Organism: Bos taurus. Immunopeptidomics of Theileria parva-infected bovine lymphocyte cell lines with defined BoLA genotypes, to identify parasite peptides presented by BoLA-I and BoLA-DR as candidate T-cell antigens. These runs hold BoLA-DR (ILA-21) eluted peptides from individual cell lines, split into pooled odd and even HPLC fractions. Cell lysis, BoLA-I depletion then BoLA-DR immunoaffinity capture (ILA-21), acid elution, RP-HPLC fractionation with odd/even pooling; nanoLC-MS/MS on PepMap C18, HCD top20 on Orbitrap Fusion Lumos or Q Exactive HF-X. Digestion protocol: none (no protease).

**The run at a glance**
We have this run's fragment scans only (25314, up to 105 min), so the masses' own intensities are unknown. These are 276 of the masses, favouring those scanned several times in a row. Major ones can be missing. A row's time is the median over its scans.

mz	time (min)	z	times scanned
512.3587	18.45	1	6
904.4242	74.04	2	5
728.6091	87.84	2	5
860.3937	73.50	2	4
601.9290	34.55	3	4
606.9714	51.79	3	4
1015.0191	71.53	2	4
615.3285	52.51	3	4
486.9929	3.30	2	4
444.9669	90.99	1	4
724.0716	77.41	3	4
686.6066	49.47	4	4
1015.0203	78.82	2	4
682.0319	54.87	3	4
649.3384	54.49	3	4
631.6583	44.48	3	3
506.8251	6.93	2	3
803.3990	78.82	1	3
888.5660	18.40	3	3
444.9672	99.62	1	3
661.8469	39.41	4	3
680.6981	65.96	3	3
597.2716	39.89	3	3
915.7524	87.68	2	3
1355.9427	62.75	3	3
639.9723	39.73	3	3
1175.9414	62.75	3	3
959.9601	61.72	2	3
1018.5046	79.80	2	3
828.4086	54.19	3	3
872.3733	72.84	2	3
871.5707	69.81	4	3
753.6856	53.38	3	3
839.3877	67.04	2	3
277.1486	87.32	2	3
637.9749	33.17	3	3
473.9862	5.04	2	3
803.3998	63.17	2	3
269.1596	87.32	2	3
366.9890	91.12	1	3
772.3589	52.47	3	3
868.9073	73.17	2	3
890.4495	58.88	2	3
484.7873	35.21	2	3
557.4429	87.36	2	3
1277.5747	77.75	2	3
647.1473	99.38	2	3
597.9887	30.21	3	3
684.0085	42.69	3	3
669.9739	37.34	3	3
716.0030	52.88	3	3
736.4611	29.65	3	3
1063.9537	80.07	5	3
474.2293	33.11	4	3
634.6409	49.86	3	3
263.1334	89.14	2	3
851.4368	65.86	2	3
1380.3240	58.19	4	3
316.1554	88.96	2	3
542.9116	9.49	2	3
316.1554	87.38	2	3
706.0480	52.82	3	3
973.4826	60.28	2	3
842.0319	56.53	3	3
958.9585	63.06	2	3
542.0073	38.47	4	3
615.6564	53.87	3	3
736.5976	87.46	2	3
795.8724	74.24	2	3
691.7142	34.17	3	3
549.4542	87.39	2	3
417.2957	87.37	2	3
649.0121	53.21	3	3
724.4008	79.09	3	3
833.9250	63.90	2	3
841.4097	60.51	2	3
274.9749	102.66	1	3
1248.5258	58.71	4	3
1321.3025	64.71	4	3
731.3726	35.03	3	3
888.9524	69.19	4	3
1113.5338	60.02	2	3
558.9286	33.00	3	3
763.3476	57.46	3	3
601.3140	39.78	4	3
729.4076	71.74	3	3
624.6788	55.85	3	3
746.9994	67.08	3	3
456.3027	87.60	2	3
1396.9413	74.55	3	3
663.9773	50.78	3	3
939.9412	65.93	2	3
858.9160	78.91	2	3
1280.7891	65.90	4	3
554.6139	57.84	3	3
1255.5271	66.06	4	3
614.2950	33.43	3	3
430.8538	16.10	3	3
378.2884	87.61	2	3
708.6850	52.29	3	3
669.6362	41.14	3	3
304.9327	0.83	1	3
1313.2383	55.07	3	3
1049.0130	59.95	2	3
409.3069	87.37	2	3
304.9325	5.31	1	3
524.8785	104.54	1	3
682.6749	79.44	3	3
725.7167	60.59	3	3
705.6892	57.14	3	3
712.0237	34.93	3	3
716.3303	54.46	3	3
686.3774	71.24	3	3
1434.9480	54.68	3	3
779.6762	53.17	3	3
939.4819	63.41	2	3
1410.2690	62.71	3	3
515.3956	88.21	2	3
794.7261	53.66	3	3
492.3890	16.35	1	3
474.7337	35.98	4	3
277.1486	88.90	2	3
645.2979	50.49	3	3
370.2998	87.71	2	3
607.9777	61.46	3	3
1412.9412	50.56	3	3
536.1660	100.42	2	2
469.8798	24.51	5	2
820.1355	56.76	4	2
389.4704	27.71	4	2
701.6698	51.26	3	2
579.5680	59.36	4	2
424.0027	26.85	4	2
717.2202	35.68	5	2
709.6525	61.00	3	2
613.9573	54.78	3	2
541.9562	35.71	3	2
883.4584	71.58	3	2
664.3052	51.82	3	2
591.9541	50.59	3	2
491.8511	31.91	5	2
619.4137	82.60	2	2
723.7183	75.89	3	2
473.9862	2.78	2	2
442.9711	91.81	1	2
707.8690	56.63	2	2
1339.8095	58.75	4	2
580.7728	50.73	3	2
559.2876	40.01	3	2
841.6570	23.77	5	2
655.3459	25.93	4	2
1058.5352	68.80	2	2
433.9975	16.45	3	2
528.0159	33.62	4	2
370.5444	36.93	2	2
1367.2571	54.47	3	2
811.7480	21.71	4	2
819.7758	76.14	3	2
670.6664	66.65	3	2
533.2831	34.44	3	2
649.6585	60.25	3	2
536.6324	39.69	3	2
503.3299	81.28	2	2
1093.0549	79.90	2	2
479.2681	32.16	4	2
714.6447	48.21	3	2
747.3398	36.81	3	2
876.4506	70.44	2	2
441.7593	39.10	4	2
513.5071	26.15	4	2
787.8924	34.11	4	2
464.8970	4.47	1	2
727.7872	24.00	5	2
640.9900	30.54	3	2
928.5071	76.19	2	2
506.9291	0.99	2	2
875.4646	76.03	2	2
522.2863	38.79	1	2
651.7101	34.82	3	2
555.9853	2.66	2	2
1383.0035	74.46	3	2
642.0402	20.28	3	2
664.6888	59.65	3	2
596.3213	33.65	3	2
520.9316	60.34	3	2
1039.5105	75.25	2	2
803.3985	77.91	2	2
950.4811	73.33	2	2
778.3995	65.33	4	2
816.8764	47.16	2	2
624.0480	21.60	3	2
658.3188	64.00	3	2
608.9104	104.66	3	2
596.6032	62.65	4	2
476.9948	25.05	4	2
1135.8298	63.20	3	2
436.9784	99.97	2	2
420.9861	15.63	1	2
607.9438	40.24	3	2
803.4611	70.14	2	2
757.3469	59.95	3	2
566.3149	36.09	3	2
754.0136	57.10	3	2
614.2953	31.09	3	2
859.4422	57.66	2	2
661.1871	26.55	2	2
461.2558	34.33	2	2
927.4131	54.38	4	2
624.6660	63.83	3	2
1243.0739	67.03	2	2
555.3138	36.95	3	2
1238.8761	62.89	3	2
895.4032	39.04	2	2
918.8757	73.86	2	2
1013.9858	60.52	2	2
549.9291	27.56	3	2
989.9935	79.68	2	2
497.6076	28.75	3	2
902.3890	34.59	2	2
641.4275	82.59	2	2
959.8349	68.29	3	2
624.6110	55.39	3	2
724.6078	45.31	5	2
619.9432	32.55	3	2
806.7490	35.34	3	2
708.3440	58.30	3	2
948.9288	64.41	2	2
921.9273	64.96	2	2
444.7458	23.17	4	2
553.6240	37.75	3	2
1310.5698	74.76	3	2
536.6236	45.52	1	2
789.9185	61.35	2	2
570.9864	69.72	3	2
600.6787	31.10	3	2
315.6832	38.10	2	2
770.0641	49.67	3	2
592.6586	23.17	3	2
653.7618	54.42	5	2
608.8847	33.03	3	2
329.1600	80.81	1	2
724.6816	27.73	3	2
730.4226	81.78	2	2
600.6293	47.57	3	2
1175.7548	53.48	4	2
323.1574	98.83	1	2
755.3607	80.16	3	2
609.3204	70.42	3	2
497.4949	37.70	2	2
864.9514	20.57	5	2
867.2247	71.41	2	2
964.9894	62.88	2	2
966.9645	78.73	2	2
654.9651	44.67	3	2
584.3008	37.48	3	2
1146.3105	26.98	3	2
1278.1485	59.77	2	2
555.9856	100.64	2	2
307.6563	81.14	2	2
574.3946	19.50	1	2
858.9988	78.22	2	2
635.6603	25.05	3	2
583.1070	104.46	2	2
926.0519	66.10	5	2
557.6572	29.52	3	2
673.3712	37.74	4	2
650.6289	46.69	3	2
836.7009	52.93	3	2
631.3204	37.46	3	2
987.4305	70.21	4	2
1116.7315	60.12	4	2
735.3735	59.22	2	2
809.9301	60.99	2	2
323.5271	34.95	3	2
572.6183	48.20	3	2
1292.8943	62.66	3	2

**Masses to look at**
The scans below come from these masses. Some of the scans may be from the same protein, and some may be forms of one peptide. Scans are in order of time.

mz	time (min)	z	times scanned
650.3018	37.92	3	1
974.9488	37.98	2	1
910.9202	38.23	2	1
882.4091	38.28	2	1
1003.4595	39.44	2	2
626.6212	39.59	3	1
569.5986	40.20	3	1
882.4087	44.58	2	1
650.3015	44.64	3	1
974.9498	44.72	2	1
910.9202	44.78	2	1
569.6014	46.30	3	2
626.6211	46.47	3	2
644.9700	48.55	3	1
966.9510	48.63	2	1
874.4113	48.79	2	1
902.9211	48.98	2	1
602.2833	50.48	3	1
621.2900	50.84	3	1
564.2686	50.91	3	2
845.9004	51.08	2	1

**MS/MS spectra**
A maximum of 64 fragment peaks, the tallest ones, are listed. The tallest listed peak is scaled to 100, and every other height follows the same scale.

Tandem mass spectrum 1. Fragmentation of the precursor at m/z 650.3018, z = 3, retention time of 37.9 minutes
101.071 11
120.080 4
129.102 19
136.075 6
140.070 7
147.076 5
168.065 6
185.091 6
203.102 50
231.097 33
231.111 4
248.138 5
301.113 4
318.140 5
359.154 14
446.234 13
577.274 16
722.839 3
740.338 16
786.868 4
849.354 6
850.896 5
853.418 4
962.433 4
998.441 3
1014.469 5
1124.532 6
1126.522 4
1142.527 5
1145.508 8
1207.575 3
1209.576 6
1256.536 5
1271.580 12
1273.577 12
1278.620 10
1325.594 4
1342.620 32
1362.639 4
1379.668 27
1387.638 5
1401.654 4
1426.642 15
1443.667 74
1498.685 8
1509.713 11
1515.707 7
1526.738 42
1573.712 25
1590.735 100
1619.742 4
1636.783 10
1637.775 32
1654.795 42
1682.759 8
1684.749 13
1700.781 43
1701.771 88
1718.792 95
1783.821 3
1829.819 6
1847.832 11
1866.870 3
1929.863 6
Peptide matches:
1. TEQFTAM[Oxidation]RDLYMKNGQ - 0.99
Protein: Ras-related protein Rap-1A (RAP1A, P62833) (or a close relative)
Matched peaks: y1 = 147.076; y3 = 318.140; y4 = 446.234; y5 = 577.274; y6 = 740.338; y7 = 853.418; y10 = 1271.580; y11 = 1342.620; y12 = 1443.667; y13 = 1590.735; y14 = 1718.792; y15 = 1847.832; b2 = 231.097; b3 = 359.154; y3-17 = 301.113; y11-64 = 1278.620; y11-17 = 1325.594; y12-64 = 1379.668; y12-17 = 1426.642; y13-64 = 1526.738; y13-17 = 1573.712; y13-18^2 = 786.868; y14-64 = 1654.795; y14-18 = 1700.781; y14-17 = 1701.771; y14-18^2 = 850.896; y15-18 = 1829.819; a2 = 203.102; Imm-Q = 101.071; Imm-F = 120.080; Imm-Y = 136.075

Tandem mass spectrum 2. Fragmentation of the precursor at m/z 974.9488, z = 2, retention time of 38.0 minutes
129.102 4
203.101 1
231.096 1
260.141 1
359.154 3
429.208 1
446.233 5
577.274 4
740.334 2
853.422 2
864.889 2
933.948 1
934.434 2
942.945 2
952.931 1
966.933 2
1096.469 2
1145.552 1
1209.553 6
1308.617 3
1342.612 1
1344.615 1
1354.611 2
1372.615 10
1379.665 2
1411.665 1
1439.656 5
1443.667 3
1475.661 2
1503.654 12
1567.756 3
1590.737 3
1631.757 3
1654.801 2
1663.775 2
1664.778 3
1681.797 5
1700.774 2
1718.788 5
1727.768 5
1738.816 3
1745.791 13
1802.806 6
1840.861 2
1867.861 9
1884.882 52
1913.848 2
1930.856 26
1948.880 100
The same neutral mass as scan 1, in a different charge state and at about the same time. The peaks in common include that scan's y4, y5, y6, y7, y11, y12, y13 and y14.
Peptide matches:
1. TEQFTAM[Oxidation]RDLYMKNGQ - 0.99
Protein: Ras-related protein Rap-1A (RAP1A, P62833) (or a close relative)
Matched peaks: y4 = 446.233; y5 = 577.274; y6 = 740.334; y7 = 853.422; y11 = 1342.612; y12 = 1443.667; y13 = 1590.737; y14 = 1718.788; b2 = 231.096; b3 = 359.154; b9 = 1096.469; b10 = 1209.553; b11 = 1372.615; b12 = 1503.654; b13 = 1631.757; b14 = 1745.791; b15 = 1802.806; y4-17 = 429.208; y12-64 = 1379.665; y14-64 = 1654.801; y14-18 = 1700.774; b10-64 = 1145.552; b11-64 = 1308.617; b11-18 = 1354.611; b12-64 = 1439.656; b13-64 = 1567.756; b14-64 = 1681.797; b14-18 = 1727.768; b14-17^2 = 864.889; b15-64 = 1738.816; a2 = 203.101; a11 = 1344.615; a12 = 1475.661; precursor-64^2 = 942.945; precursor = 1948.880

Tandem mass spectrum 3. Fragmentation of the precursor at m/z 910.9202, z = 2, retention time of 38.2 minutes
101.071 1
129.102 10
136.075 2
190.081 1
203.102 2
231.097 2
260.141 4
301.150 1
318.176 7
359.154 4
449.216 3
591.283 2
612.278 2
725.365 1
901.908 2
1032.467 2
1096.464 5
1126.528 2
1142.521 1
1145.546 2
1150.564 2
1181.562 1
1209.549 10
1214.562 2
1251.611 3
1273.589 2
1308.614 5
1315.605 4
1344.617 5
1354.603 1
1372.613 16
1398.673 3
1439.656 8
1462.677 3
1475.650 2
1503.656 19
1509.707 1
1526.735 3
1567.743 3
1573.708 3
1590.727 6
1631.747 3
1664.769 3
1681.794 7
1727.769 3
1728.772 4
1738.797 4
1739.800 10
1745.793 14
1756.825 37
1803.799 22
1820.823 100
Compared with scan 2, the neutral mass is about 128.06 Da lighter. Shared peaks include scan 2's b2, b3, b9, b10, b11, b12, b13 and b14. Moved by the same mass: scan 2's y4 to 318.176 (y3 here), y5 to 449.216 (y4 here), y6 to 612.278 (y5 here), y7 to 725.365 (y6 here), y11 to 1214.562 (y10 here).
Peptide matches:
1. TEQFTAM[Oxidation]RDLYMKNG - 0.99
Protein: Ras-related protein Rap-1A (RAP1A, P62833) (or a close relative)
Matched peaks: y2 = 190.081; y3 = 318.176; y4 = 449.216; y5 = 612.278; y6 = 725.365; y10 = 1214.562; y11 = 1315.605; y12 = 1462.677; y13 = 1590.727; b2 = 231.097; b3 = 359.154; b9 = 1096.464; b10 = 1209.549; b11 = 1372.613; b12 = 1503.656; b13 = 1631.747; b14 = 1745.793; y3-17 = 301.150; y10-64 = 1150.564; y11-64 = 1251.611; y12-64 = 1398.673; y13-64 = 1526.735; y13-17 = 1573.708; b9-64 = 1032.467; b10-64 = 1145.546; b11-64 = 1308.614; b11-18 = 1354.603; b12-64 = 1439.656; b13-64 = 1567.743; b14-64 = 1681.794; b14-18 = 1727.769; b14-17 = 1728.772; a2 = 203.102; a10 = 1181.562; a11 = 1344.617; a12 = 1475.650; precursor-18^2 = 901.908; precursor = 1820.823; Imm-Q = 101.071; Imm-Y = 136.075

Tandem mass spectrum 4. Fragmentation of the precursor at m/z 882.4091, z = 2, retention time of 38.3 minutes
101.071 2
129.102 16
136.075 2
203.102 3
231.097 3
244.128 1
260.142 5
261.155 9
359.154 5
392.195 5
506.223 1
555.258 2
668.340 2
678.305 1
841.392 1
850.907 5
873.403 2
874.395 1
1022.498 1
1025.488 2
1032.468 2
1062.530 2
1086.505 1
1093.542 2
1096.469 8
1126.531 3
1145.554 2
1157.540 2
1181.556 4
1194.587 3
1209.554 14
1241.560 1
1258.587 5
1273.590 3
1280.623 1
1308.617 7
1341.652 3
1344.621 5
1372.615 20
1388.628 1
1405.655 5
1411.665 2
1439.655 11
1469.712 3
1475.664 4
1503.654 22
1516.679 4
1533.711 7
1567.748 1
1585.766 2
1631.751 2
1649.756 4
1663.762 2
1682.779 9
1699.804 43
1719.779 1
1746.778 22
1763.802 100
Compared with scan 3, this peptide measures about 57.02 Da lighter. The peaks in common include scan 3's b2, b3, b9, b10, b11, b12 and b13. Moved by the same mass: that scan's y3 to 261.155 (y2 here), y4 to 392.195 (y3 here), y5 to 555.258 (y4 here), y6 to 668.340 (y5 here), y10 to 1157.540 (y9 here).
Peptide matches:
1. TEQFTAM[Oxidation]RDLYMKN - 0.99
Protein: Ras-related protein Rap-1A (RAP1A, P62833) (or a close relative)
Matched peaks: y2 = 261.155; y3 = 392.195; y4 = 555.258; y5 = 668.340; y8 = 1086.505; y9 = 1157.540; y10 = 1258.587; y11 = 1405.655; y12 = 1533.711; b2 = 231.097; b3 = 359.154; b4 = 506.223; b6 = 678.305; b9 = 1096.469; b10 = 1209.554; b11 = 1372.615; b12 = 1503.654; b13 = 1631.751; y2-17 = 244.128; y9-64 = 1093.542; y10-64 = 1194.587; y10-17 = 1241.560; y11-64 = 1341.652; y11-17 = 1388.628; y12-64 = 1469.712; y12-17 = 1516.679; b9-64 = 1032.468; b10-64 = 1145.554; b11-64 = 1308.617; b12-64 = 1439.655; b13-64 = 1567.748; a2 = 203.102; a10 = 1181.556; a11 = 1344.621; a12 = 1475.664; precursor-18^2 = 873.403; precursor = 1763.802; Imm-Q = 101.071; Imm-Y = 136.075

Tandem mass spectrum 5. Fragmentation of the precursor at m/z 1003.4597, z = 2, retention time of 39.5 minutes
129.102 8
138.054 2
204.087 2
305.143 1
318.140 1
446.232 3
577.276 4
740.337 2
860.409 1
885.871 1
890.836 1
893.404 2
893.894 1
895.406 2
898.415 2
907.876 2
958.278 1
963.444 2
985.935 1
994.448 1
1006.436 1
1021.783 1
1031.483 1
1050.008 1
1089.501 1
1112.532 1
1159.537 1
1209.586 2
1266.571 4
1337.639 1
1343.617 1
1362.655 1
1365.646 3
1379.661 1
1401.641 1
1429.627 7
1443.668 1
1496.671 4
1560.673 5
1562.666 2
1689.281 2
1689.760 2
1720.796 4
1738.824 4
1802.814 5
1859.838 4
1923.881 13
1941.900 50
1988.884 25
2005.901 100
Against scan 1, this peptide measures about 57.02 Da heavier. The peaks in common include that scan's y3, y4, y5, y6 and y12.
Peptide matches:
1. GTEQFTAM[Oxidation]RDLYMKNGQ - 0.90
Protein: Ras-related protein Rap-1A (RAP1A, P62833) (or a close relative)
Matched peaks: y3 = 318.140; y4 = 446.232; y5 = 577.276; y6 = 740.337; y12 = 1443.668; b11 = 1266.571; b12 = 1429.627; b13 = 1560.673; b15 = 1802.814; b16 = 1859.838; y12-64 = 1379.661; b12-64 = 1365.646; b13-64 = 1496.671; b15-64 = 1738.824; b15-17^2 = 893.404; a12 = 1401.641; precursor-18^2 = 994.448; precursor = 2005.901

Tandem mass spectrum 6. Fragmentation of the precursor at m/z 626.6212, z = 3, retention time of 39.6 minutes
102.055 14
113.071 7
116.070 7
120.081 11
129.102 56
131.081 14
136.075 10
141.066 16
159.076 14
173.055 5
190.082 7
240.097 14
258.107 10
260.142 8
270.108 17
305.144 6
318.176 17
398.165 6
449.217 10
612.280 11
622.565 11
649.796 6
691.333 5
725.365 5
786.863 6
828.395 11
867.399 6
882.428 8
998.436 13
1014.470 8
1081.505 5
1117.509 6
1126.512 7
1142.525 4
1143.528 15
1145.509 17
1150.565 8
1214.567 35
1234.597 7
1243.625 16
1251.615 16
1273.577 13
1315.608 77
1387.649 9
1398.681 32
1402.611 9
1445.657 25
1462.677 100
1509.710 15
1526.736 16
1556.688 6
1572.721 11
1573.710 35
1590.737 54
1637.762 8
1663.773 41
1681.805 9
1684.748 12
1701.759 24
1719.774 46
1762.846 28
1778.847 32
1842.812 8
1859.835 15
Against scan 3, this peptide measures about 57.02 Da heavier. Shared peaks include that scan's y3, y4, y5, y6, y10, y11, y12 and y13.
Peptide matches:
1. GTEQFTAM[Oxidation]RDLYMKNG - 0.99
Protein: Ras-related protein Rap-1A (RAP1A, P62833) (or a close relative)
Matched peaks: y2 = 190.082; y3 = 318.176; y4 = 449.217; y5 = 612.280; y6 = 725.365; y9 = 1143.528; y10 = 1214.567; y11 = 1315.608; y12 = 1462.677; y13 = 1590.737; y14 = 1719.774; b2 = 159.076; y2-17 = 173.055; y10-64 = 1150.565; y11-64 = 1251.615; y11-17^2 = 649.796; y12-64 = 1398.681; y12-17 = 1445.657; y13-64 = 1526.736; y13-18 = 1572.721; y13-17 = 1573.710; y13-18^2 = 786.863; y14-18 = 1701.759; b2-18 = 141.066; b3-18 = 270.108; b4-18 = 398.165; a2 = 131.081; int(EQ-18) = 240.097; int(EQ) = 258.107; int(MK) = 260.142; Imm-E = 102.055; Imm-F = 120.081; Imm-Y = 136.075

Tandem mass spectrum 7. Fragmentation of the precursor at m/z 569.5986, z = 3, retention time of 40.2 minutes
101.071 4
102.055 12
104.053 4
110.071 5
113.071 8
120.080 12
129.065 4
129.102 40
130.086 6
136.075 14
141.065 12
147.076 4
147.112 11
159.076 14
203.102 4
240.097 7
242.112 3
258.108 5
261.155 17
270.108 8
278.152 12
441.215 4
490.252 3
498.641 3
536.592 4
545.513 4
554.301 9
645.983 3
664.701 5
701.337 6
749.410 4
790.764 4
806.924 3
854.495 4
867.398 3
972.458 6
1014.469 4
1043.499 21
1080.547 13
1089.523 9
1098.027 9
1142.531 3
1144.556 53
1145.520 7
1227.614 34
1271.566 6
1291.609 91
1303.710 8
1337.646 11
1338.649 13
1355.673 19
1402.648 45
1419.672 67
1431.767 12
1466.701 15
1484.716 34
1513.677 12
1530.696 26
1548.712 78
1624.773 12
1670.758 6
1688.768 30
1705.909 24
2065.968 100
Compared with scan 6, the neutral mass is about 171.07 Da lighter. Recurring here: that scan's b2. Shifted by that mass: scan 6's y3 to 147.112 (y1 here), y4 to 278.152 (y2 here), y5 to 441.215 (y3 here), y6 to 554.301 (y4 here), y9 to 972.458 (y7 here).
Peptide matches:
1. GTEQFTAM[Oxidation]RDLYMK - 0.99
Protein: Ras-related protein Rap-1A (RAP1A, P62833) (or a close relative)
Matched peaks: y1 = 147.112; y2 = 278.152; y3 = 441.215; y4 = 554.301; y7 = 972.458; y8 = 1043.499; y10 = 1291.609; y11 = 1419.672; y12 = 1548.712; b2 = 159.076; y1-18 = 129.102; y1-17 = 130.086; y9-64 = 1080.547; y10-64 = 1227.614; y11-64 = 1355.673; y11-17 = 1402.648; y11-18^2 = 701.337; y12-64 = 1484.716; y12-18 = 1530.696; b2-18 = 141.065; b3-18 = 270.108; int(EQ-18) = 240.097; int(EQ) = 258.108; Imm-Q = 101.071; Imm-E = 102.055; Imm-M = 104.053; Imm-F = 120.080; Imm-Y = 136.075

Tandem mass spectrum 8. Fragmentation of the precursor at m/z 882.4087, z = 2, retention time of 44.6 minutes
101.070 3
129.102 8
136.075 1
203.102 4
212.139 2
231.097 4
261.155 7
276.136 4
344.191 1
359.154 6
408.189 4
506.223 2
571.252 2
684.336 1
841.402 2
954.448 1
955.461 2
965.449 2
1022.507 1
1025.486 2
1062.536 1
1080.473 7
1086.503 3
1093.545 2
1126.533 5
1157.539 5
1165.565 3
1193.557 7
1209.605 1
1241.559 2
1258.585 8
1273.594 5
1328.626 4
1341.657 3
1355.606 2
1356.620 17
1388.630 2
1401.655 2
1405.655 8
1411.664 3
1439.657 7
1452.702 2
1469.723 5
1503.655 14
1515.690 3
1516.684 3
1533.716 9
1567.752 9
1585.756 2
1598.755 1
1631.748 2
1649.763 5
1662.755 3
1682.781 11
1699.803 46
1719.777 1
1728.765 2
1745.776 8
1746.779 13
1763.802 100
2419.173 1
The same precursor as scan 4, but 6 min later. A modification may sit on another residue here, which would move the fragments between the two sites. Shared peaks include that scan's b12, b13, y2, y8, y9, y10, y11 and y12.
Peptide matches:
1. TEQFTAMRDLYM[Oxidation]KN - 0.99
Protein: Ras-related protein Rap-1A (RAP1A, P62833) (or a close relative)
Matched peaks: y2 = 261.155; y3 = 408.189; y4 = 571.252; y5 = 684.336; y7 = 955.461; y8 = 1086.503; y9 = 1157.539; y10 = 1258.585; y11 = 1405.655; y12 = 1533.716; y13 = 1662.755; b2 = 231.097; b3 = 359.154; b4 = 506.223; b8 = 965.449; b9 = 1080.473; b10 = 1193.557; b11 = 1356.620; b12 = 1503.655; b13 = 1631.748; y3-64 = 344.191; y8-64 = 1022.507; y9-64 = 1093.545; y10-17 = 1241.559; y11-64 = 1341.657; y11-17 = 1388.630; y12-64 = 1469.723; y12-18 = 1515.690; y12-17 = 1516.684; y13-64 = 1598.755; b12-64 = 1439.657; b13-64 = 1567.752; a2 = 203.102; a10 = 1165.565; a11 = 1328.626; precursor = 1763.802; Imm-Q = 101.070; Imm-Y = 136.075

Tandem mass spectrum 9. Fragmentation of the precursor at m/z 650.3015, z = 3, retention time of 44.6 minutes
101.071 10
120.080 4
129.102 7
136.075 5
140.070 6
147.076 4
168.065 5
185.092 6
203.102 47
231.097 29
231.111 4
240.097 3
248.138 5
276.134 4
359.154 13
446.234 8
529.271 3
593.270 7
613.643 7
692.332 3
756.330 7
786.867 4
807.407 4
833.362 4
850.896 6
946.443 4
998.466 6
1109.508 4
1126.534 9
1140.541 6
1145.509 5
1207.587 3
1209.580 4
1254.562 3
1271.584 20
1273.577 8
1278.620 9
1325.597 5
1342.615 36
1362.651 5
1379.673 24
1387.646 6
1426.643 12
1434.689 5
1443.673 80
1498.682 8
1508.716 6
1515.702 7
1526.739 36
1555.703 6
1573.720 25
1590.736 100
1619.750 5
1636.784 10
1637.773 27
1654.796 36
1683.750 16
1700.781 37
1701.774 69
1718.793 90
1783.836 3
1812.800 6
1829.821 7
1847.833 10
The same neutral mass as scan 2, at another charge, but 7 min later. A modification may sit on another residue here, which would move the fragments between the two sites. Shared peaks include that scan's b2, b3, y4, y11, y12, y13 and y14.
Peptide matches:
1. TEQFTAMRDLYM[Oxidation]KNGQ - 0.98
Protein: Ras-related protein Rap-1A (RAP1A, P62833) (or a close relative)
Matched peaks: y1 = 147.076; y4 = 446.234; y5 = 593.270; y6 = 756.330; y9 = 1140.541; y10 = 1271.584; y11 = 1342.615; y12 = 1443.673; y13 = 1590.736; y14 = 1718.793; y15 = 1847.833; b2 = 231.097; b3 = 359.154; y5-64 = 529.271; y6-64 = 692.332; y10-64 = 1207.587; y10-17 = 1254.562; y11-64 = 1278.620; y11-17 = 1325.597; y12-64 = 1379.673; y12-17 = 1426.643; y13-64 = 1526.739; y13-17 = 1573.720; y13-18^2 = 786.867; y14-64 = 1654.796; y14-18 = 1700.781; y14-17 = 1701.774; y14-18^2 = 850.896; y15-64 = 1783.836; y15-18 = 1829.821; a2 = 203.102; int(QF-28) = 248.138; int(QF) = 276.134; Imm-Q = 101.071; Imm-F = 120.080; Imm-Y = 136.075

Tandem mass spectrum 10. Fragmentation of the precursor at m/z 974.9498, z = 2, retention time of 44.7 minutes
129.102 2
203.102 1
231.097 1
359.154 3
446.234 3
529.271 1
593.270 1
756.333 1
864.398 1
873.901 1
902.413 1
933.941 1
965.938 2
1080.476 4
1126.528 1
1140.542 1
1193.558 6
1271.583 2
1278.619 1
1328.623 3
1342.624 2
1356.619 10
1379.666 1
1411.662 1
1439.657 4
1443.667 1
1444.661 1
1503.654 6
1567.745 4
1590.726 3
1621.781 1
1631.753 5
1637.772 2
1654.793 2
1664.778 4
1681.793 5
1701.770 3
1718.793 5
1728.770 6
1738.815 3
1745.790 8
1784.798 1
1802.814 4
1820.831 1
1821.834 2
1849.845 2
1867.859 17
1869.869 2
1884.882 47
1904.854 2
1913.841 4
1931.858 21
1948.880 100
Same neutral mass as scan 1, in a different charge state, but 7 min later. A modification may sit on another residue here, which would move the fragments between the two sites. Shared peaks include scan 1's b2, b3, y4, y10, y11, y12, y13 and y14.
Peptide matches:
1. TEQFTAMRDLYM[Oxidation]KNGQ - 0.99
Protein: Ras-related protein Rap-1A (RAP1A, P62833) (or a close relative)
Matched peaks: y4 = 446.234; y5 = 593.270; y6 = 756.333; y9 = 1140.542; y10 = 1271.583; y11 = 1342.624; y12 = 1443.667; y13 = 1590.726; y14 = 1718.793; b2 = 231.097; b3 = 359.154; b9 = 1080.476; b10 = 1193.558; b11 = 1356.619; b12 = 1503.654; b13 = 1631.753; b14 = 1745.790; b15 = 1802.814; y5-64 = 529.271; y11-64 = 1278.619; y12-64 = 1379.666; y14-64 = 1654.793; y14-17 = 1701.770; b12-64 = 1439.657; b13-64 = 1567.745; b14-64 = 1681.793; b14-17 = 1728.770; b14-18^2 = 864.398; b15-64 = 1738.815; b15-18 = 1784.798; a2 = 203.102; a11 = 1328.623; precursor-18^2 = 965.938; precursor = 1948.880; y12 13C = 1444.661

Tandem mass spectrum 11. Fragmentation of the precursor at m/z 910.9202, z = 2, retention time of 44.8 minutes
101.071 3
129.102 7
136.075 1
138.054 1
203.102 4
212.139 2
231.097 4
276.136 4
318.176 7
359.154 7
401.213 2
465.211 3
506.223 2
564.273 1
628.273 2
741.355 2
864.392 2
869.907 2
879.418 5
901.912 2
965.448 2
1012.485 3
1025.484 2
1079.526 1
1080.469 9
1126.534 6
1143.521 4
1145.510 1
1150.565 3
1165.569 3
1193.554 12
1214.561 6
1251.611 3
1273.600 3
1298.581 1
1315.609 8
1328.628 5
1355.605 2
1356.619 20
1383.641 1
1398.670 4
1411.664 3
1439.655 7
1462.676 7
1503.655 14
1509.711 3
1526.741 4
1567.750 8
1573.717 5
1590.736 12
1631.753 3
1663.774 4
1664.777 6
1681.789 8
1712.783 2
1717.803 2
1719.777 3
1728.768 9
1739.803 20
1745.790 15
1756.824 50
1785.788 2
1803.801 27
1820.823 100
Same precursor as scan 3, but 7 min later. A modification may sit on another residue here, which would move the fragments between the two sites. Shared peaks include scan 3's b12, b13, b14, y3, y10, y11, y12 and y13.
Peptide matches:
1. TEQFTAMRDLYM[Oxidation]KNG - 0.99
Protein: Ras-related protein Rap-1A (RAP1A, P62833) (or a close relative)
Matched peaks: y3 = 318.176; y4 = 465.211; y5 = 628.273; y6 = 741.355; y8 = 1012.485; y9 = 1143.521; y10 = 1214.561; y11 = 1315.609; y12 = 1462.676; y13 = 1590.736; y14 = 1719.777; b2 = 231.097; b3 = 359.154; b4 = 506.223; b8 = 965.448; b9 = 1080.469; b10 = 1193.554; b11 = 1356.619; b12 = 1503.655; b13 = 1631.753; b14 = 1745.790; y4-64 = 401.213; y5-64 = 564.273; y9-64 = 1079.526; y10-64 = 1150.565; y11-64 = 1251.611; y11-17 = 1298.581; y12-64 = 1398.670; y13-64 = 1526.741; y13-17 = 1573.717; b12-64 = 1439.655; b13-64 = 1567.750; b14-64 = 1681.789; b14-17 = 1728.768; b14-18^2 = 864.392; a2 = 203.102; a10 = 1165.569; a11 = 1328.628; a14 = 1717.803; precursor-18^2 = 901.912; precursor = 1820.823; Imm-Q = 101.071; Imm-Y = 136.075

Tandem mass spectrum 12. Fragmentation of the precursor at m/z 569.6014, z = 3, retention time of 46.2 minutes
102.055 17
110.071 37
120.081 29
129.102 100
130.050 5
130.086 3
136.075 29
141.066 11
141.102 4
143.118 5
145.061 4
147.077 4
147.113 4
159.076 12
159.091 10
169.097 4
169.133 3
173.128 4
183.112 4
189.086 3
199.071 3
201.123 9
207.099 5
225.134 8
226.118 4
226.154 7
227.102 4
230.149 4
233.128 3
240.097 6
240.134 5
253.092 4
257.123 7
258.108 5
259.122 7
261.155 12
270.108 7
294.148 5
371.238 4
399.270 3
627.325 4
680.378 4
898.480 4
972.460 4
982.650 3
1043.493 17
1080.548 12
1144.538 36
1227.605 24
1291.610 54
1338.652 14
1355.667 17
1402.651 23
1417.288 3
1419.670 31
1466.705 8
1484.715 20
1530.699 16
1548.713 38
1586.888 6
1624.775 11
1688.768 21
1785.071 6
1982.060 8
Same precursor as scan 7, but 6 min later. A modification may sit on another residue here, which would move the fragments between the two sites. Recurring here: scan 7's b2, y1, y7, y8, y10, y11 and y12.
Peptide matches:
1. GTEQFTAMRDLYM[Oxidation]K - 0.98
Protein: Ras-related protein Rap-1A (RAP1A, P62833) (or a close relative)
Matched peaks: y1 = 147.113; y2 = 294.148; y7 = 972.460; y8 = 1043.493; y9 = 1144.538; y10 = 1291.610; y11 = 1419.670; y12 = 1548.713; b2 = 159.076; y1-18 = 129.102; y1-17 = 130.086; y2-64 = 230.149; y9-64 = 1080.548; y11-64 = 1355.667; y11-17 = 1402.651; y12-64 = 1484.715; y12-18 = 1530.699; b2-18 = 141.066; b3-18 = 270.108; int(EQ-18) = 240.097; int(EQ) = 258.108; Imm-E = 102.055; Imm-F = 120.081; Imm-Y = 136.075

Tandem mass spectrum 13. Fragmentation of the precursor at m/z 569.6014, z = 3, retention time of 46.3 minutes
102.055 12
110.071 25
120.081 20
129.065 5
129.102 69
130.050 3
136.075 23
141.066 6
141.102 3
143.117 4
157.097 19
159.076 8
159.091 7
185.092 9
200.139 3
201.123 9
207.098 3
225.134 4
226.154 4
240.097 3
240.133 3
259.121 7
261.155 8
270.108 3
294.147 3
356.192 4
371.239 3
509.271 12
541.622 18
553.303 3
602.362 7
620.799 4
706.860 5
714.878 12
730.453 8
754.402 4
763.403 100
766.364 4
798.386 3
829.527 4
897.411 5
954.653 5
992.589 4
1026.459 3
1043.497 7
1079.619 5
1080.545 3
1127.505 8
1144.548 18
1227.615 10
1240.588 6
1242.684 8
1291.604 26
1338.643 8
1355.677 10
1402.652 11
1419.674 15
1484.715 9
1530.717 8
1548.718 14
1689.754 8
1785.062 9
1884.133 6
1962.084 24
The same precursor as scan 12 and at about the same time. Shared peaks include scan 12's b2, y2, y8, y9, y10, y11 and y12.
Peptide matches:
1. GTEQFTAMRDLYM[Oxidation]K - 0.90
Protein: Ras-related protein Rap-1A (RAP1A, P62833) (or a close relative)
Matched peaks: y2 = 294.147; y8 = 1043.497; y9 = 1144.548; y10 = 1291.604; y11 = 1419.674; y12 = 1548.718; b2 = 159.076; y1-18 = 129.102; y9-64 = 1080.545; y10-64 = 1227.615; y11-64 = 1355.677; y11-17 = 1402.652; y12-64 = 1484.715; y12-18 = 1530.717; b2-18 = 141.066; b3-18 = 270.108; Imm-E = 102.055; Imm-F = 120.081; Imm-Y = 136.075

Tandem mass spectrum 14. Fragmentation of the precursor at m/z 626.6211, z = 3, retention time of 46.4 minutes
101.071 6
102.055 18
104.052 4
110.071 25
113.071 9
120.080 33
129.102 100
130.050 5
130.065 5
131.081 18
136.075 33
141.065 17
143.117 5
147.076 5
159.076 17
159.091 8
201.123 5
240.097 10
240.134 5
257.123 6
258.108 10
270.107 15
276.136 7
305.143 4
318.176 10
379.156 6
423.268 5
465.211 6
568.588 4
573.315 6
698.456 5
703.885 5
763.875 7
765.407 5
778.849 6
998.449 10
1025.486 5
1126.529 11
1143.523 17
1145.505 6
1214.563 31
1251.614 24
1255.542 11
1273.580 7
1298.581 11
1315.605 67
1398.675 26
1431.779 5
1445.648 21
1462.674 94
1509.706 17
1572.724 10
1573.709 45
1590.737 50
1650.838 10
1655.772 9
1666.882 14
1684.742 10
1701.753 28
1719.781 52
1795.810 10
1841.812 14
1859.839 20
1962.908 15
The same precursor as scan 6, but 7 min later. A modification may sit on another residue here, which would move the fragments between the two sites. Recurring here: that scan's b2, y3, y9, y10, y11, y12, y13 and y14.
Peptide matches:
1. GTEQFTAMRDLYM[Oxidation]KNG - 0.98
Protein: Ras-related protein Rap-1A (RAP1A, P62833) (or a close relative)
Matched peaks: y3 = 318.176; y4 = 465.211; y9 = 1143.523; y10 = 1214.563; y11 = 1315.605; y12 = 1462.674; y13 = 1590.737; y14 = 1719.781; b2 = 159.076; y11-64 = 1251.614; y11-17 = 1298.581; y12-64 = 1398.675; y12-17 = 1445.648; y13-18 = 1572.724; y13-17 = 1573.709; y14-64 = 1655.772; y14-18 = 1701.753; b2-18 = 141.065; b3-18 = 270.107; a2 = 131.081; int(EQ-18) = 240.097; int(EQ) = 258.108; int(M[Oxidation]K) = 276.136; Imm-Q = 101.071; Imm-E = 102.055; Imm-M = 104.052; Imm-F = 120.080; Imm-Y = 136.075

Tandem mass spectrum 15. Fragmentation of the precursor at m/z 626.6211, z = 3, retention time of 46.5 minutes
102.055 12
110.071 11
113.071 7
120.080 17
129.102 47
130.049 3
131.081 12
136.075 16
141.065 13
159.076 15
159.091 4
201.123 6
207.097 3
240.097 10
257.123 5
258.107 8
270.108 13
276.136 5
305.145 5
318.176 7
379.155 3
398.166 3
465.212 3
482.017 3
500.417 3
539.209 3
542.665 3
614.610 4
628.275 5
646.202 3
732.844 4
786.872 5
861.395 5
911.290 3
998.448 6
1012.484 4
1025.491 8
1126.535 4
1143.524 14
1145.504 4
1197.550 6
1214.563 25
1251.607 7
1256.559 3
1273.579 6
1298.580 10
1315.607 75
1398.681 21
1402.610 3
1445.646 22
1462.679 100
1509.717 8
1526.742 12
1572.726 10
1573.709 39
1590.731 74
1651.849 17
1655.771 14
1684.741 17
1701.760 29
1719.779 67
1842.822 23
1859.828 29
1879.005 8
Same precursor as scan 14 and at about the same time. The peaks in common include that scan's y3, y4, y9, y10, y11, y12, y13 and y14.
Peptide matches:
1. GTEQFTAMRDLYM[Oxidation]KNG - 0.99
Protein: Ras-related protein Rap-1A (RAP1A, P62833) (or a close relative)
Matched peaks: y3 = 318.176; y4 = 465.212; y5 = 628.275; y8 = 1012.484; y9 = 1143.524; y10 = 1214.563; y11 = 1315.607; y12 = 1462.679; y13 = 1590.731; y14 = 1719.779; b2 = 159.076; y11-64 = 1251.607; y11-17 = 1298.580; y12-64 = 1398.681; y12-17 = 1445.646; y13-64 = 1526.742; y13-18 = 1572.726; y13-17 = 1573.709; y13-18^2 = 786.872; y14-64 = 1655.771; y14-18 = 1701.760; b2-18 = 141.065; b3-18 = 270.108; b4-18 = 398.166; a2 = 131.081; int(EQ-18) = 240.097; int(EQ) = 258.107; int(M[Oxidation]K) = 276.136; Imm-E = 102.055; Imm-F = 120.080; Imm-Y = 136.075

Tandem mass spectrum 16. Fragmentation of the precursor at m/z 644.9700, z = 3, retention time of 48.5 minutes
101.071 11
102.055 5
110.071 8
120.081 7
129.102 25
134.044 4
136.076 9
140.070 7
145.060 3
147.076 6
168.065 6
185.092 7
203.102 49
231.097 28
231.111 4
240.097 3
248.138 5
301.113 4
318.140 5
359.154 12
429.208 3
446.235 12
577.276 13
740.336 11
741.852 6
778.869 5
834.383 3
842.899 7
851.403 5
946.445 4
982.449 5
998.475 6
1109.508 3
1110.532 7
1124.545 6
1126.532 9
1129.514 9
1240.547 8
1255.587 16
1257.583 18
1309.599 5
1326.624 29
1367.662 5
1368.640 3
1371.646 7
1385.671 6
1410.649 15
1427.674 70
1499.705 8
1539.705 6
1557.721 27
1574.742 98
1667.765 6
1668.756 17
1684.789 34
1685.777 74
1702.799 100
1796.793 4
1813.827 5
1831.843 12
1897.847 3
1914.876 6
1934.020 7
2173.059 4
Relative to scan 9, the neutral mass is about 15.99 Da lighter. The peaks in common include that scan's b2, b3, y1 and y4. Moved by the same mass: that scan's y5 to 577.276, y6 to 740.336, y9 to 1124.545, y10 to 1255.587, y11 to 1326.624.
Peptide matches:
1. TEQFTAMRDLYMKNGQ - 0.99
Protein: Ras-related protein Rap-1A (RAP1A, P62833) (or a close relative)
Matched peaks: y1 = 147.076; y3 = 318.140; y4 = 446.235; y5 = 577.276; y6 = 740.336; y9 = 1124.545; y10 = 1255.587; y11 = 1326.624; y12 = 1427.674; y13 = 1574.742; y14 = 1702.799; y15 = 1831.843; b2 = 231.097; b3 = 359.154; y3-17 = 301.113; y4-17 = 429.208; y11-17 = 1309.599; y12-17 = 1410.649; y13-17 = 1557.721; y13-18^2 = 778.869; y14-18 = 1684.789; y14-17 = 1685.777; y14-18^2 = 842.899; y15-18 = 1813.827; a2 = 203.102; Imm-Q = 101.071; Imm-E = 102.055; Imm-F = 120.081; Imm-Y = 136.076

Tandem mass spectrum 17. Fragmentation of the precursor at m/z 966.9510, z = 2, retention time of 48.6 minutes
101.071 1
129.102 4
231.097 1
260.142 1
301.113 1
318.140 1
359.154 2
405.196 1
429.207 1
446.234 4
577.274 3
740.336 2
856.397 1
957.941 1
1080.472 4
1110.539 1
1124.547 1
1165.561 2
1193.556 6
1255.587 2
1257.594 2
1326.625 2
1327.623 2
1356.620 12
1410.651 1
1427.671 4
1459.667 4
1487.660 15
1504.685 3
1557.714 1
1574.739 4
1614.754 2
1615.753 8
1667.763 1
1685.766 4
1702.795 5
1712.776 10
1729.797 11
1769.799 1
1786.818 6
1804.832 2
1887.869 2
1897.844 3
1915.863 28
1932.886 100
Same neutral mass as scan 16, in a different charge state and at about the same time. The peaks in common include that scan's y5, y6, y9, y10, y11, y12, y13 and y14.
Peptide matches:
1. TEQFTAMRDLYMKNGQ - 0.99
Protein: Ras-related protein Rap-1A (RAP1A, P62833) (or a close relative)
Matched peaks: y3 = 318.140; y4 = 446.234; y5 = 577.274; y6 = 740.336; y9 = 1124.547; y10 = 1255.587; y11 = 1326.625; y12 = 1427.671; y13 = 1574.739; y14 = 1702.795; b2 = 231.097; b3 = 359.154; b9 = 1080.472; b10 = 1193.556; b11 = 1356.620; b12 = 1487.660; b13 = 1615.753; b14 = 1729.797; b15 = 1786.818; y3-17 = 301.113; y4-17 = 429.207; y12-17 = 1410.651; y13-17 = 1557.714; y14-17 = 1685.766; b14-17 = 1712.776; b14-18^2 = 856.397; b15-17 = 1769.799; a10 = 1165.561; a12 = 1459.667; precursor-18^2 = 957.941; precursor = 1932.886; int(MK) = 260.142; Imm-Q = 101.071; y11 13C = 1327.623

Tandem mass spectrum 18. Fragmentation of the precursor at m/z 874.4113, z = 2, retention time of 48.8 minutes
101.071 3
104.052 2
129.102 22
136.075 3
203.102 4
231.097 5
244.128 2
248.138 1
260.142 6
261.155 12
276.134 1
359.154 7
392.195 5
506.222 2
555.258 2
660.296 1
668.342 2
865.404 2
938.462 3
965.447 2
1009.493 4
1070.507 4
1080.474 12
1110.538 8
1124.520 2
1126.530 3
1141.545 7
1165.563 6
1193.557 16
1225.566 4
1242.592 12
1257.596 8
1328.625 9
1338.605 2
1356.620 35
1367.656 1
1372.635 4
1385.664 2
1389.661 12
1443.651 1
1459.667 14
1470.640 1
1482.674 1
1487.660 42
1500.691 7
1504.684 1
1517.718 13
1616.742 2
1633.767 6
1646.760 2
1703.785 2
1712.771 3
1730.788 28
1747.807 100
Compared with scan 8, the neutral mass is about 15.99 Da lighter. Shared peaks include scan 8's b2, b3, b4, b8, b9, b10, b11 and y2. Shifted by that mass: that scan's b12 to 1487.660, y3 to 392.195, y4 to 555.258, y5 to 668.342, y8 to 1070.507.
Peptide matches:
1. TEQFTAMRDLYMKN - 0.99
Protein: Ras-related protein Rap-1A (RAP1A, P62833) (or a close relative)
Matched peaks: y2 = 261.155; y3 = 392.195; y4 = 555.258; y5 = 668.342; y8 = 1070.507; y9 = 1141.545; y10 = 1242.592; y11 = 1389.661; y12 = 1517.718; y13 = 1646.760; b2 = 231.097; b3 = 359.154; b4 = 506.222; b8 = 965.447; b9 = 1080.474; b10 = 1193.557; b11 = 1356.620; b12 = 1487.660; y2-17 = 244.128; y9-17 = 1124.520; y10-17 = 1225.566; y11-17 = 1372.635; y12-17 = 1500.691; b6-18 = 660.296; b11-18 = 1338.605; b12-17 = 1470.640; a2 = 203.102; a10 = 1165.563; a11 = 1328.625; a12 = 1459.667; precursor-18^2 = 865.404; precursor = 1747.807; int(QF-28) = 248.138; int(MK) = 260.142; int(QF) = 276.134; Imm-Q = 101.071; Imm-M = 104.052; Imm-Y = 136.075

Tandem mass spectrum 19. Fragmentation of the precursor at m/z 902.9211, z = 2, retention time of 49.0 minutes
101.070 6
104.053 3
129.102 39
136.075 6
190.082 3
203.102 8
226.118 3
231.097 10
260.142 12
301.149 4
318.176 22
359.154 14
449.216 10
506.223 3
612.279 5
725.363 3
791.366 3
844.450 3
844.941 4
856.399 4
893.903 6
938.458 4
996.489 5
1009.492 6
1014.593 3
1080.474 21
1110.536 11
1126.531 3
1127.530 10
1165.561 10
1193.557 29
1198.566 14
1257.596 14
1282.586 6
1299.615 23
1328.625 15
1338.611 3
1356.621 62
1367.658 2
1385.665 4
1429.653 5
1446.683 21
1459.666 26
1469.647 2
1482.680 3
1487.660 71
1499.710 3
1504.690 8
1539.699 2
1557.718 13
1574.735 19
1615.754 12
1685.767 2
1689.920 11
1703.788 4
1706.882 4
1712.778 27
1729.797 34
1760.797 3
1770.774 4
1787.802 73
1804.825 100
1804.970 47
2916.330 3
Relative to scan 3, the neutral mass is about 16.00 Da lighter. Shared peaks include scan 3's b2, b3, y2, y3, y4, y5 and y6. Shifted by that mass: that scan's b9 to 1080.474, b10 to 1193.557, b11 to 1356.621, b12 to 1487.660, b13 to 1615.754.
Peptide matches:
1. TEQFTAMRDLYMKNG - 0.99
Protein: Ras-related protein Rap-1A (RAP1A, P62833) (or a close relative)
Matched peaks: y2 = 190.082; y3 = 318.176; y4 = 449.216; y5 = 612.279; y6 = 725.363; y8 = 996.489; y9 = 1127.530; y10 = 1198.566; y11 = 1299.615; y12 = 1446.683; y13 = 1574.735; y14 = 1703.788; b2 = 231.097; b3 = 359.154; b4 = 506.223; b9 = 1080.474; b10 = 1193.557; b11 = 1356.621; b12 = 1487.660; b13 = 1615.754; b14 = 1729.797; y3-17 = 301.149; y11-17 = 1282.586; y12-17 = 1429.653; y13-17 = 1557.718; y14-18 = 1685.767; b11-18 = 1338.611; b12-18 = 1469.647; b14-17 = 1712.778; b14-18^2 = 856.399; a2 = 203.102; a10 = 1165.561; a11 = 1328.625; a12 = 1459.666; precursor = 1804.825; int(MK) = 260.142; Imm-Q = 101.070; Imm-M = 104.053; Imm-Y = 136.075

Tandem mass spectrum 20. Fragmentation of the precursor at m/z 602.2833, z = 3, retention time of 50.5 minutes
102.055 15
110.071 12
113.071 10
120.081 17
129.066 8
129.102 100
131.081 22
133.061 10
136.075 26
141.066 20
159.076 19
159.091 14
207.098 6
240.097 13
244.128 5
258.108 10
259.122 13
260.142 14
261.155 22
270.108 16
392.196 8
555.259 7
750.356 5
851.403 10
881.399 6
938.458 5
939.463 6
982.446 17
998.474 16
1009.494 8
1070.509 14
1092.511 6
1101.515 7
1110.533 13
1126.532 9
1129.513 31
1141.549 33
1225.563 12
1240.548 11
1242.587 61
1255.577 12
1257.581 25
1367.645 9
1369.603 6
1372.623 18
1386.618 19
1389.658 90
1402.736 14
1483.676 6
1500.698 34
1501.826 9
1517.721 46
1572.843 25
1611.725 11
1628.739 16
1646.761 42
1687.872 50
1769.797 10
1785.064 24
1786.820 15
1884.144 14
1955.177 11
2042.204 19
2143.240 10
Against scan 18, the neutral mass is about 57.02 Da heavier. Shared peaks include scan 18's y3, y4, y8, y9, y10, y11, y12 and y13.
Peptide matches:
1. GTEQFTAMRDLYMKN - 0.99
Protein: Ras-related protein Rap-1A (RAP1A, P62833) (or a close relative)
Matched peaks: y1 = 133.061; y2 = 261.155; y2^2 = 131.081; y3 = 392.196; y4 = 555.259; y7 = 939.463; y8 = 1070.509; y9 = 1141.549; y10 = 1242.587; y11 = 1389.658; y12 = 1517.721; y13 = 1646.761; b2 = 159.076; y2-17 = 244.128; y10-17 = 1225.563; y12-17 = 1500.698; y12-18^2 = 750.356; y13-18 = 1628.739; b2-18 = 141.066; b3-18 = 270.108; int(EQ-18) = 240.097; int(EQ) = 258.108; int(MK) = 260.142; Imm-E = 102.055; Imm-F = 120.081; Imm-Y = 136.075

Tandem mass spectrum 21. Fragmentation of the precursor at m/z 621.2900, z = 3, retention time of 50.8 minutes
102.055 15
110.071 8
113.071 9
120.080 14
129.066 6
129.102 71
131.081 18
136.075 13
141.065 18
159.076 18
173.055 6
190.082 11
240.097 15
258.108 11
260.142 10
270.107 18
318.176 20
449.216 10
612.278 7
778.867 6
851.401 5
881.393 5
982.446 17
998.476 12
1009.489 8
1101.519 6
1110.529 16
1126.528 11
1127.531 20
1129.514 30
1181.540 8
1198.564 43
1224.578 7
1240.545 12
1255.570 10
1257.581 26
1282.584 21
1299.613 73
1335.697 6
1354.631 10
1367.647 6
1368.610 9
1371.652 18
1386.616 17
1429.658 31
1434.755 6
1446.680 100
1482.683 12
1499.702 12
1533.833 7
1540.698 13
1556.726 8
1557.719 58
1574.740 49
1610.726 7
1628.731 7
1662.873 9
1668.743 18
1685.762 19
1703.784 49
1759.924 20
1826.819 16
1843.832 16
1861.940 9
Compared with scan 14, the neutral mass is about 15.99 Da lighter. Shared peaks include scan 14's b2 and y3. Moved by the same mass: that scan's y4 to 449.216, y9 to 1127.531, y10 to 1198.564, y11 to 1299.613, y12 to 1446.680.
Peptide matches:
1. GTEQFTAMRDLYMKNG - 0.99
Protein: Ras-related protein Rap-1A (RAP1A, P62833) (or a close relative)
Matched peaks: y2 = 190.082; y3 = 318.176; y4 = 449.216; y5 = 612.278; y9 = 1127.531; y10 = 1198.564; y11 = 1299.613; y12 = 1446.680; y13 = 1574.740; y14 = 1703.784; b2 = 159.076; y2-17 = 173.055; y10-17 = 1181.540; y11-17 = 1282.584; y12-17 = 1429.658; y13-18 = 1556.726; y13-17 = 1557.719; y13-18^2 = 778.867; y14-18 = 1685.762; b2-18 = 141.065; b3-18 = 270.107; a2 = 131.081; int(EQ-18) = 240.097; int(EQ) = 258.108; int(MK) = 260.142; Imm-E = 102.055; Imm-F = 120.080; Imm-Y = 136.075

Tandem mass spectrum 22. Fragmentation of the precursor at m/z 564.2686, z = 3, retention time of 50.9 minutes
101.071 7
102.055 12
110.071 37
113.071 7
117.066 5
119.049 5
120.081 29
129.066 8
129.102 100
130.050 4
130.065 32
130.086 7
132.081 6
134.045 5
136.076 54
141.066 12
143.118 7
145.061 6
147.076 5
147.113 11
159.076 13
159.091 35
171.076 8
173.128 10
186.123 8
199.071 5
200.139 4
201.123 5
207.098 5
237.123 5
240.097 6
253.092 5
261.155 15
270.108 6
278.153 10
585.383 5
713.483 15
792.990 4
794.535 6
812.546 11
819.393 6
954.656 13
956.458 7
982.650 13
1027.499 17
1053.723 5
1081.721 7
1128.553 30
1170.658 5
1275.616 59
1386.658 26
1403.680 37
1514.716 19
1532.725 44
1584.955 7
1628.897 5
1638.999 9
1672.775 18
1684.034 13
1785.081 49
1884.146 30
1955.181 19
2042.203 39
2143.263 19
Compared with scan 7, the neutral mass is about 15.99 Da lighter. Shared peaks include scan 7's b2, y1 and y2. Moved by the same mass: that scan's y8 to 1027.499, y10 to 1275.616, y11 to 1403.680, y12 to 1532.725.
Peptide matches:
1. GTEQFTAMRDLYMK - 0.99
Protein: Ras-related protein Rap-1A (RAP1A, P62833) (or a close relative)
Matched peaks: y1 = 147.113; y2 = 278.153; y8 = 1027.499; y9 = 1128.553; y10 = 1275.616; y11 = 1403.680; y12 = 1532.725; b2 = 159.076; y1-18 = 129.102; y1-17 = 130.086; y11-17 = 1386.658; y12-18 = 1514.716; b2-18 = 141.066; b3-18 = 270.108; Imm-Q = 101.071; Imm-E = 102.055; Imm-F = 120.081; Imm-Y = 136.076

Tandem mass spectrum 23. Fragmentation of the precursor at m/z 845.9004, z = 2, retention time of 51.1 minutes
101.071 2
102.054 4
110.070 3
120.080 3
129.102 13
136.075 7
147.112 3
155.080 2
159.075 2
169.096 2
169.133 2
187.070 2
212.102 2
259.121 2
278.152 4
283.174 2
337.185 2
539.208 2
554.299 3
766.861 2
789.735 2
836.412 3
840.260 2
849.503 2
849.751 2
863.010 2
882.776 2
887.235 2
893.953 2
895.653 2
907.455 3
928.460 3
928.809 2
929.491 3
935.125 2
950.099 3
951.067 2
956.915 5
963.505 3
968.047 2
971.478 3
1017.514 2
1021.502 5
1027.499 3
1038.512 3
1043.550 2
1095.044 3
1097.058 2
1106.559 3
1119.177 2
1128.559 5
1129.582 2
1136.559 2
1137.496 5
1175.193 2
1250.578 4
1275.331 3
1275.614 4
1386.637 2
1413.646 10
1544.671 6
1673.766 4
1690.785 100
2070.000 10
The same neutral mass as scan 22, in a different charge state and at about the same time. Recurring here: that scan's b2, y1, y2, y8, y9 and y10.
Peptide matches:
1. GTEQFTAMRDLYMK - 0.99
Protein: Ras-related protein Rap-1A (RAP1A, P62833) (or a close relative)
Matched peaks: y1 = 147.112; y2 = 278.152; y4 = 554.299; y8 = 1027.499; y9 = 1128.559; y10 = 1275.614; y12^2 = 766.861; b2 = 159.075; b10 = 1137.496; b11 = 1250.578; b12 = 1413.646; b13 = 1544.671; y1-18 = 129.102; y11-17 = 1386.637; precursor = 1690.785; Imm-Q = 101.071; Imm-E = 102.054; Imm-F = 120.080; Imm-Y = 136.075

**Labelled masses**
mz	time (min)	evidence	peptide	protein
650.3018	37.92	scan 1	TEQFTAM[Oxidation]RDLYMKNGQ	RAP1A (or a close relative)
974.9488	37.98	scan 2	TEQFTAM[Oxidation]RDLYMKNGQ	RAP1A (or a close relative)
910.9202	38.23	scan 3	TEQFTAM[Oxidation]RDLYMKNG	RAP1A (or a close relative)
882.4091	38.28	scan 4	TEQFTAM[Oxidation]RDLYMKN	RAP1A (or a close relative)
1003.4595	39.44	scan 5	GTEQFTAM[Oxidation]RDLYMKNGQ	RAP1A (or a close relative)
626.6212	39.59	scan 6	GTEQFTAM[Oxidation]RDLYMKNG	RAP1A (or a close relative)
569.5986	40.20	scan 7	GTEQFTAM[Oxidation]RDLYMK	RAP1A (or a close relative)
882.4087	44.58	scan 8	TEQFTAMRDLYM[Oxidation]KN	RAP1A (or a close relative)
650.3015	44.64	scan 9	TEQFTAMRDLYM[Oxidation]KNGQ	RAP1A (or a close relative)
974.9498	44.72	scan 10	TEQFTAMRDLYM[Oxidation]KNGQ	RAP1A (or a close relative)
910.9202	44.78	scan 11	TEQFTAMRDLYM[Oxidation]KNG	RAP1A (or a close relative)
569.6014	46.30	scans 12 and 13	GTEQFTAMRDLYM[Oxidation]K	RAP1A (or a close relative)
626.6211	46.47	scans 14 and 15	GTEQFTAMRDLYM[Oxidation]KNG	RAP1A (or a close relative)
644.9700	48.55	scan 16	TEQFTAMRDLYMKNGQ	RAP1A (or a close relative)
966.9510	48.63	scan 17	TEQFTAMRDLYMKNGQ	RAP1A (or a close relative)
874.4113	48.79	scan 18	TEQFTAMRDLYMKN	RAP1A (or a close relative)
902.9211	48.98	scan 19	TEQFTAMRDLYMKNG	RAP1A (or a close relative)
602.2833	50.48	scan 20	GTEQFTAMRDLYMKN	RAP1A (or a close relative)
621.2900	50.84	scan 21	GTEQFTAMRDLYMKNG	RAP1A (or a close relative)
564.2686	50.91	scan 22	GTEQFTAMRDLYMK	RAP1A (or a close relative)
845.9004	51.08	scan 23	GTEQFTAMRDLYMK	RAP1A (or a close relative)

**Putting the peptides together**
- Scans 1, 2, 3, 4, 5, 6, 7, 8, 9, 10, 11, 12, 13, 14, 15, 16, 17, 18, 19, 20, 21, 22 and 23: 7 peptides of Ras-related protein Rap-1A (RAP1A, P62833). These scans cover residues 60-76 of its 184 residues. Each could also come from a close relative.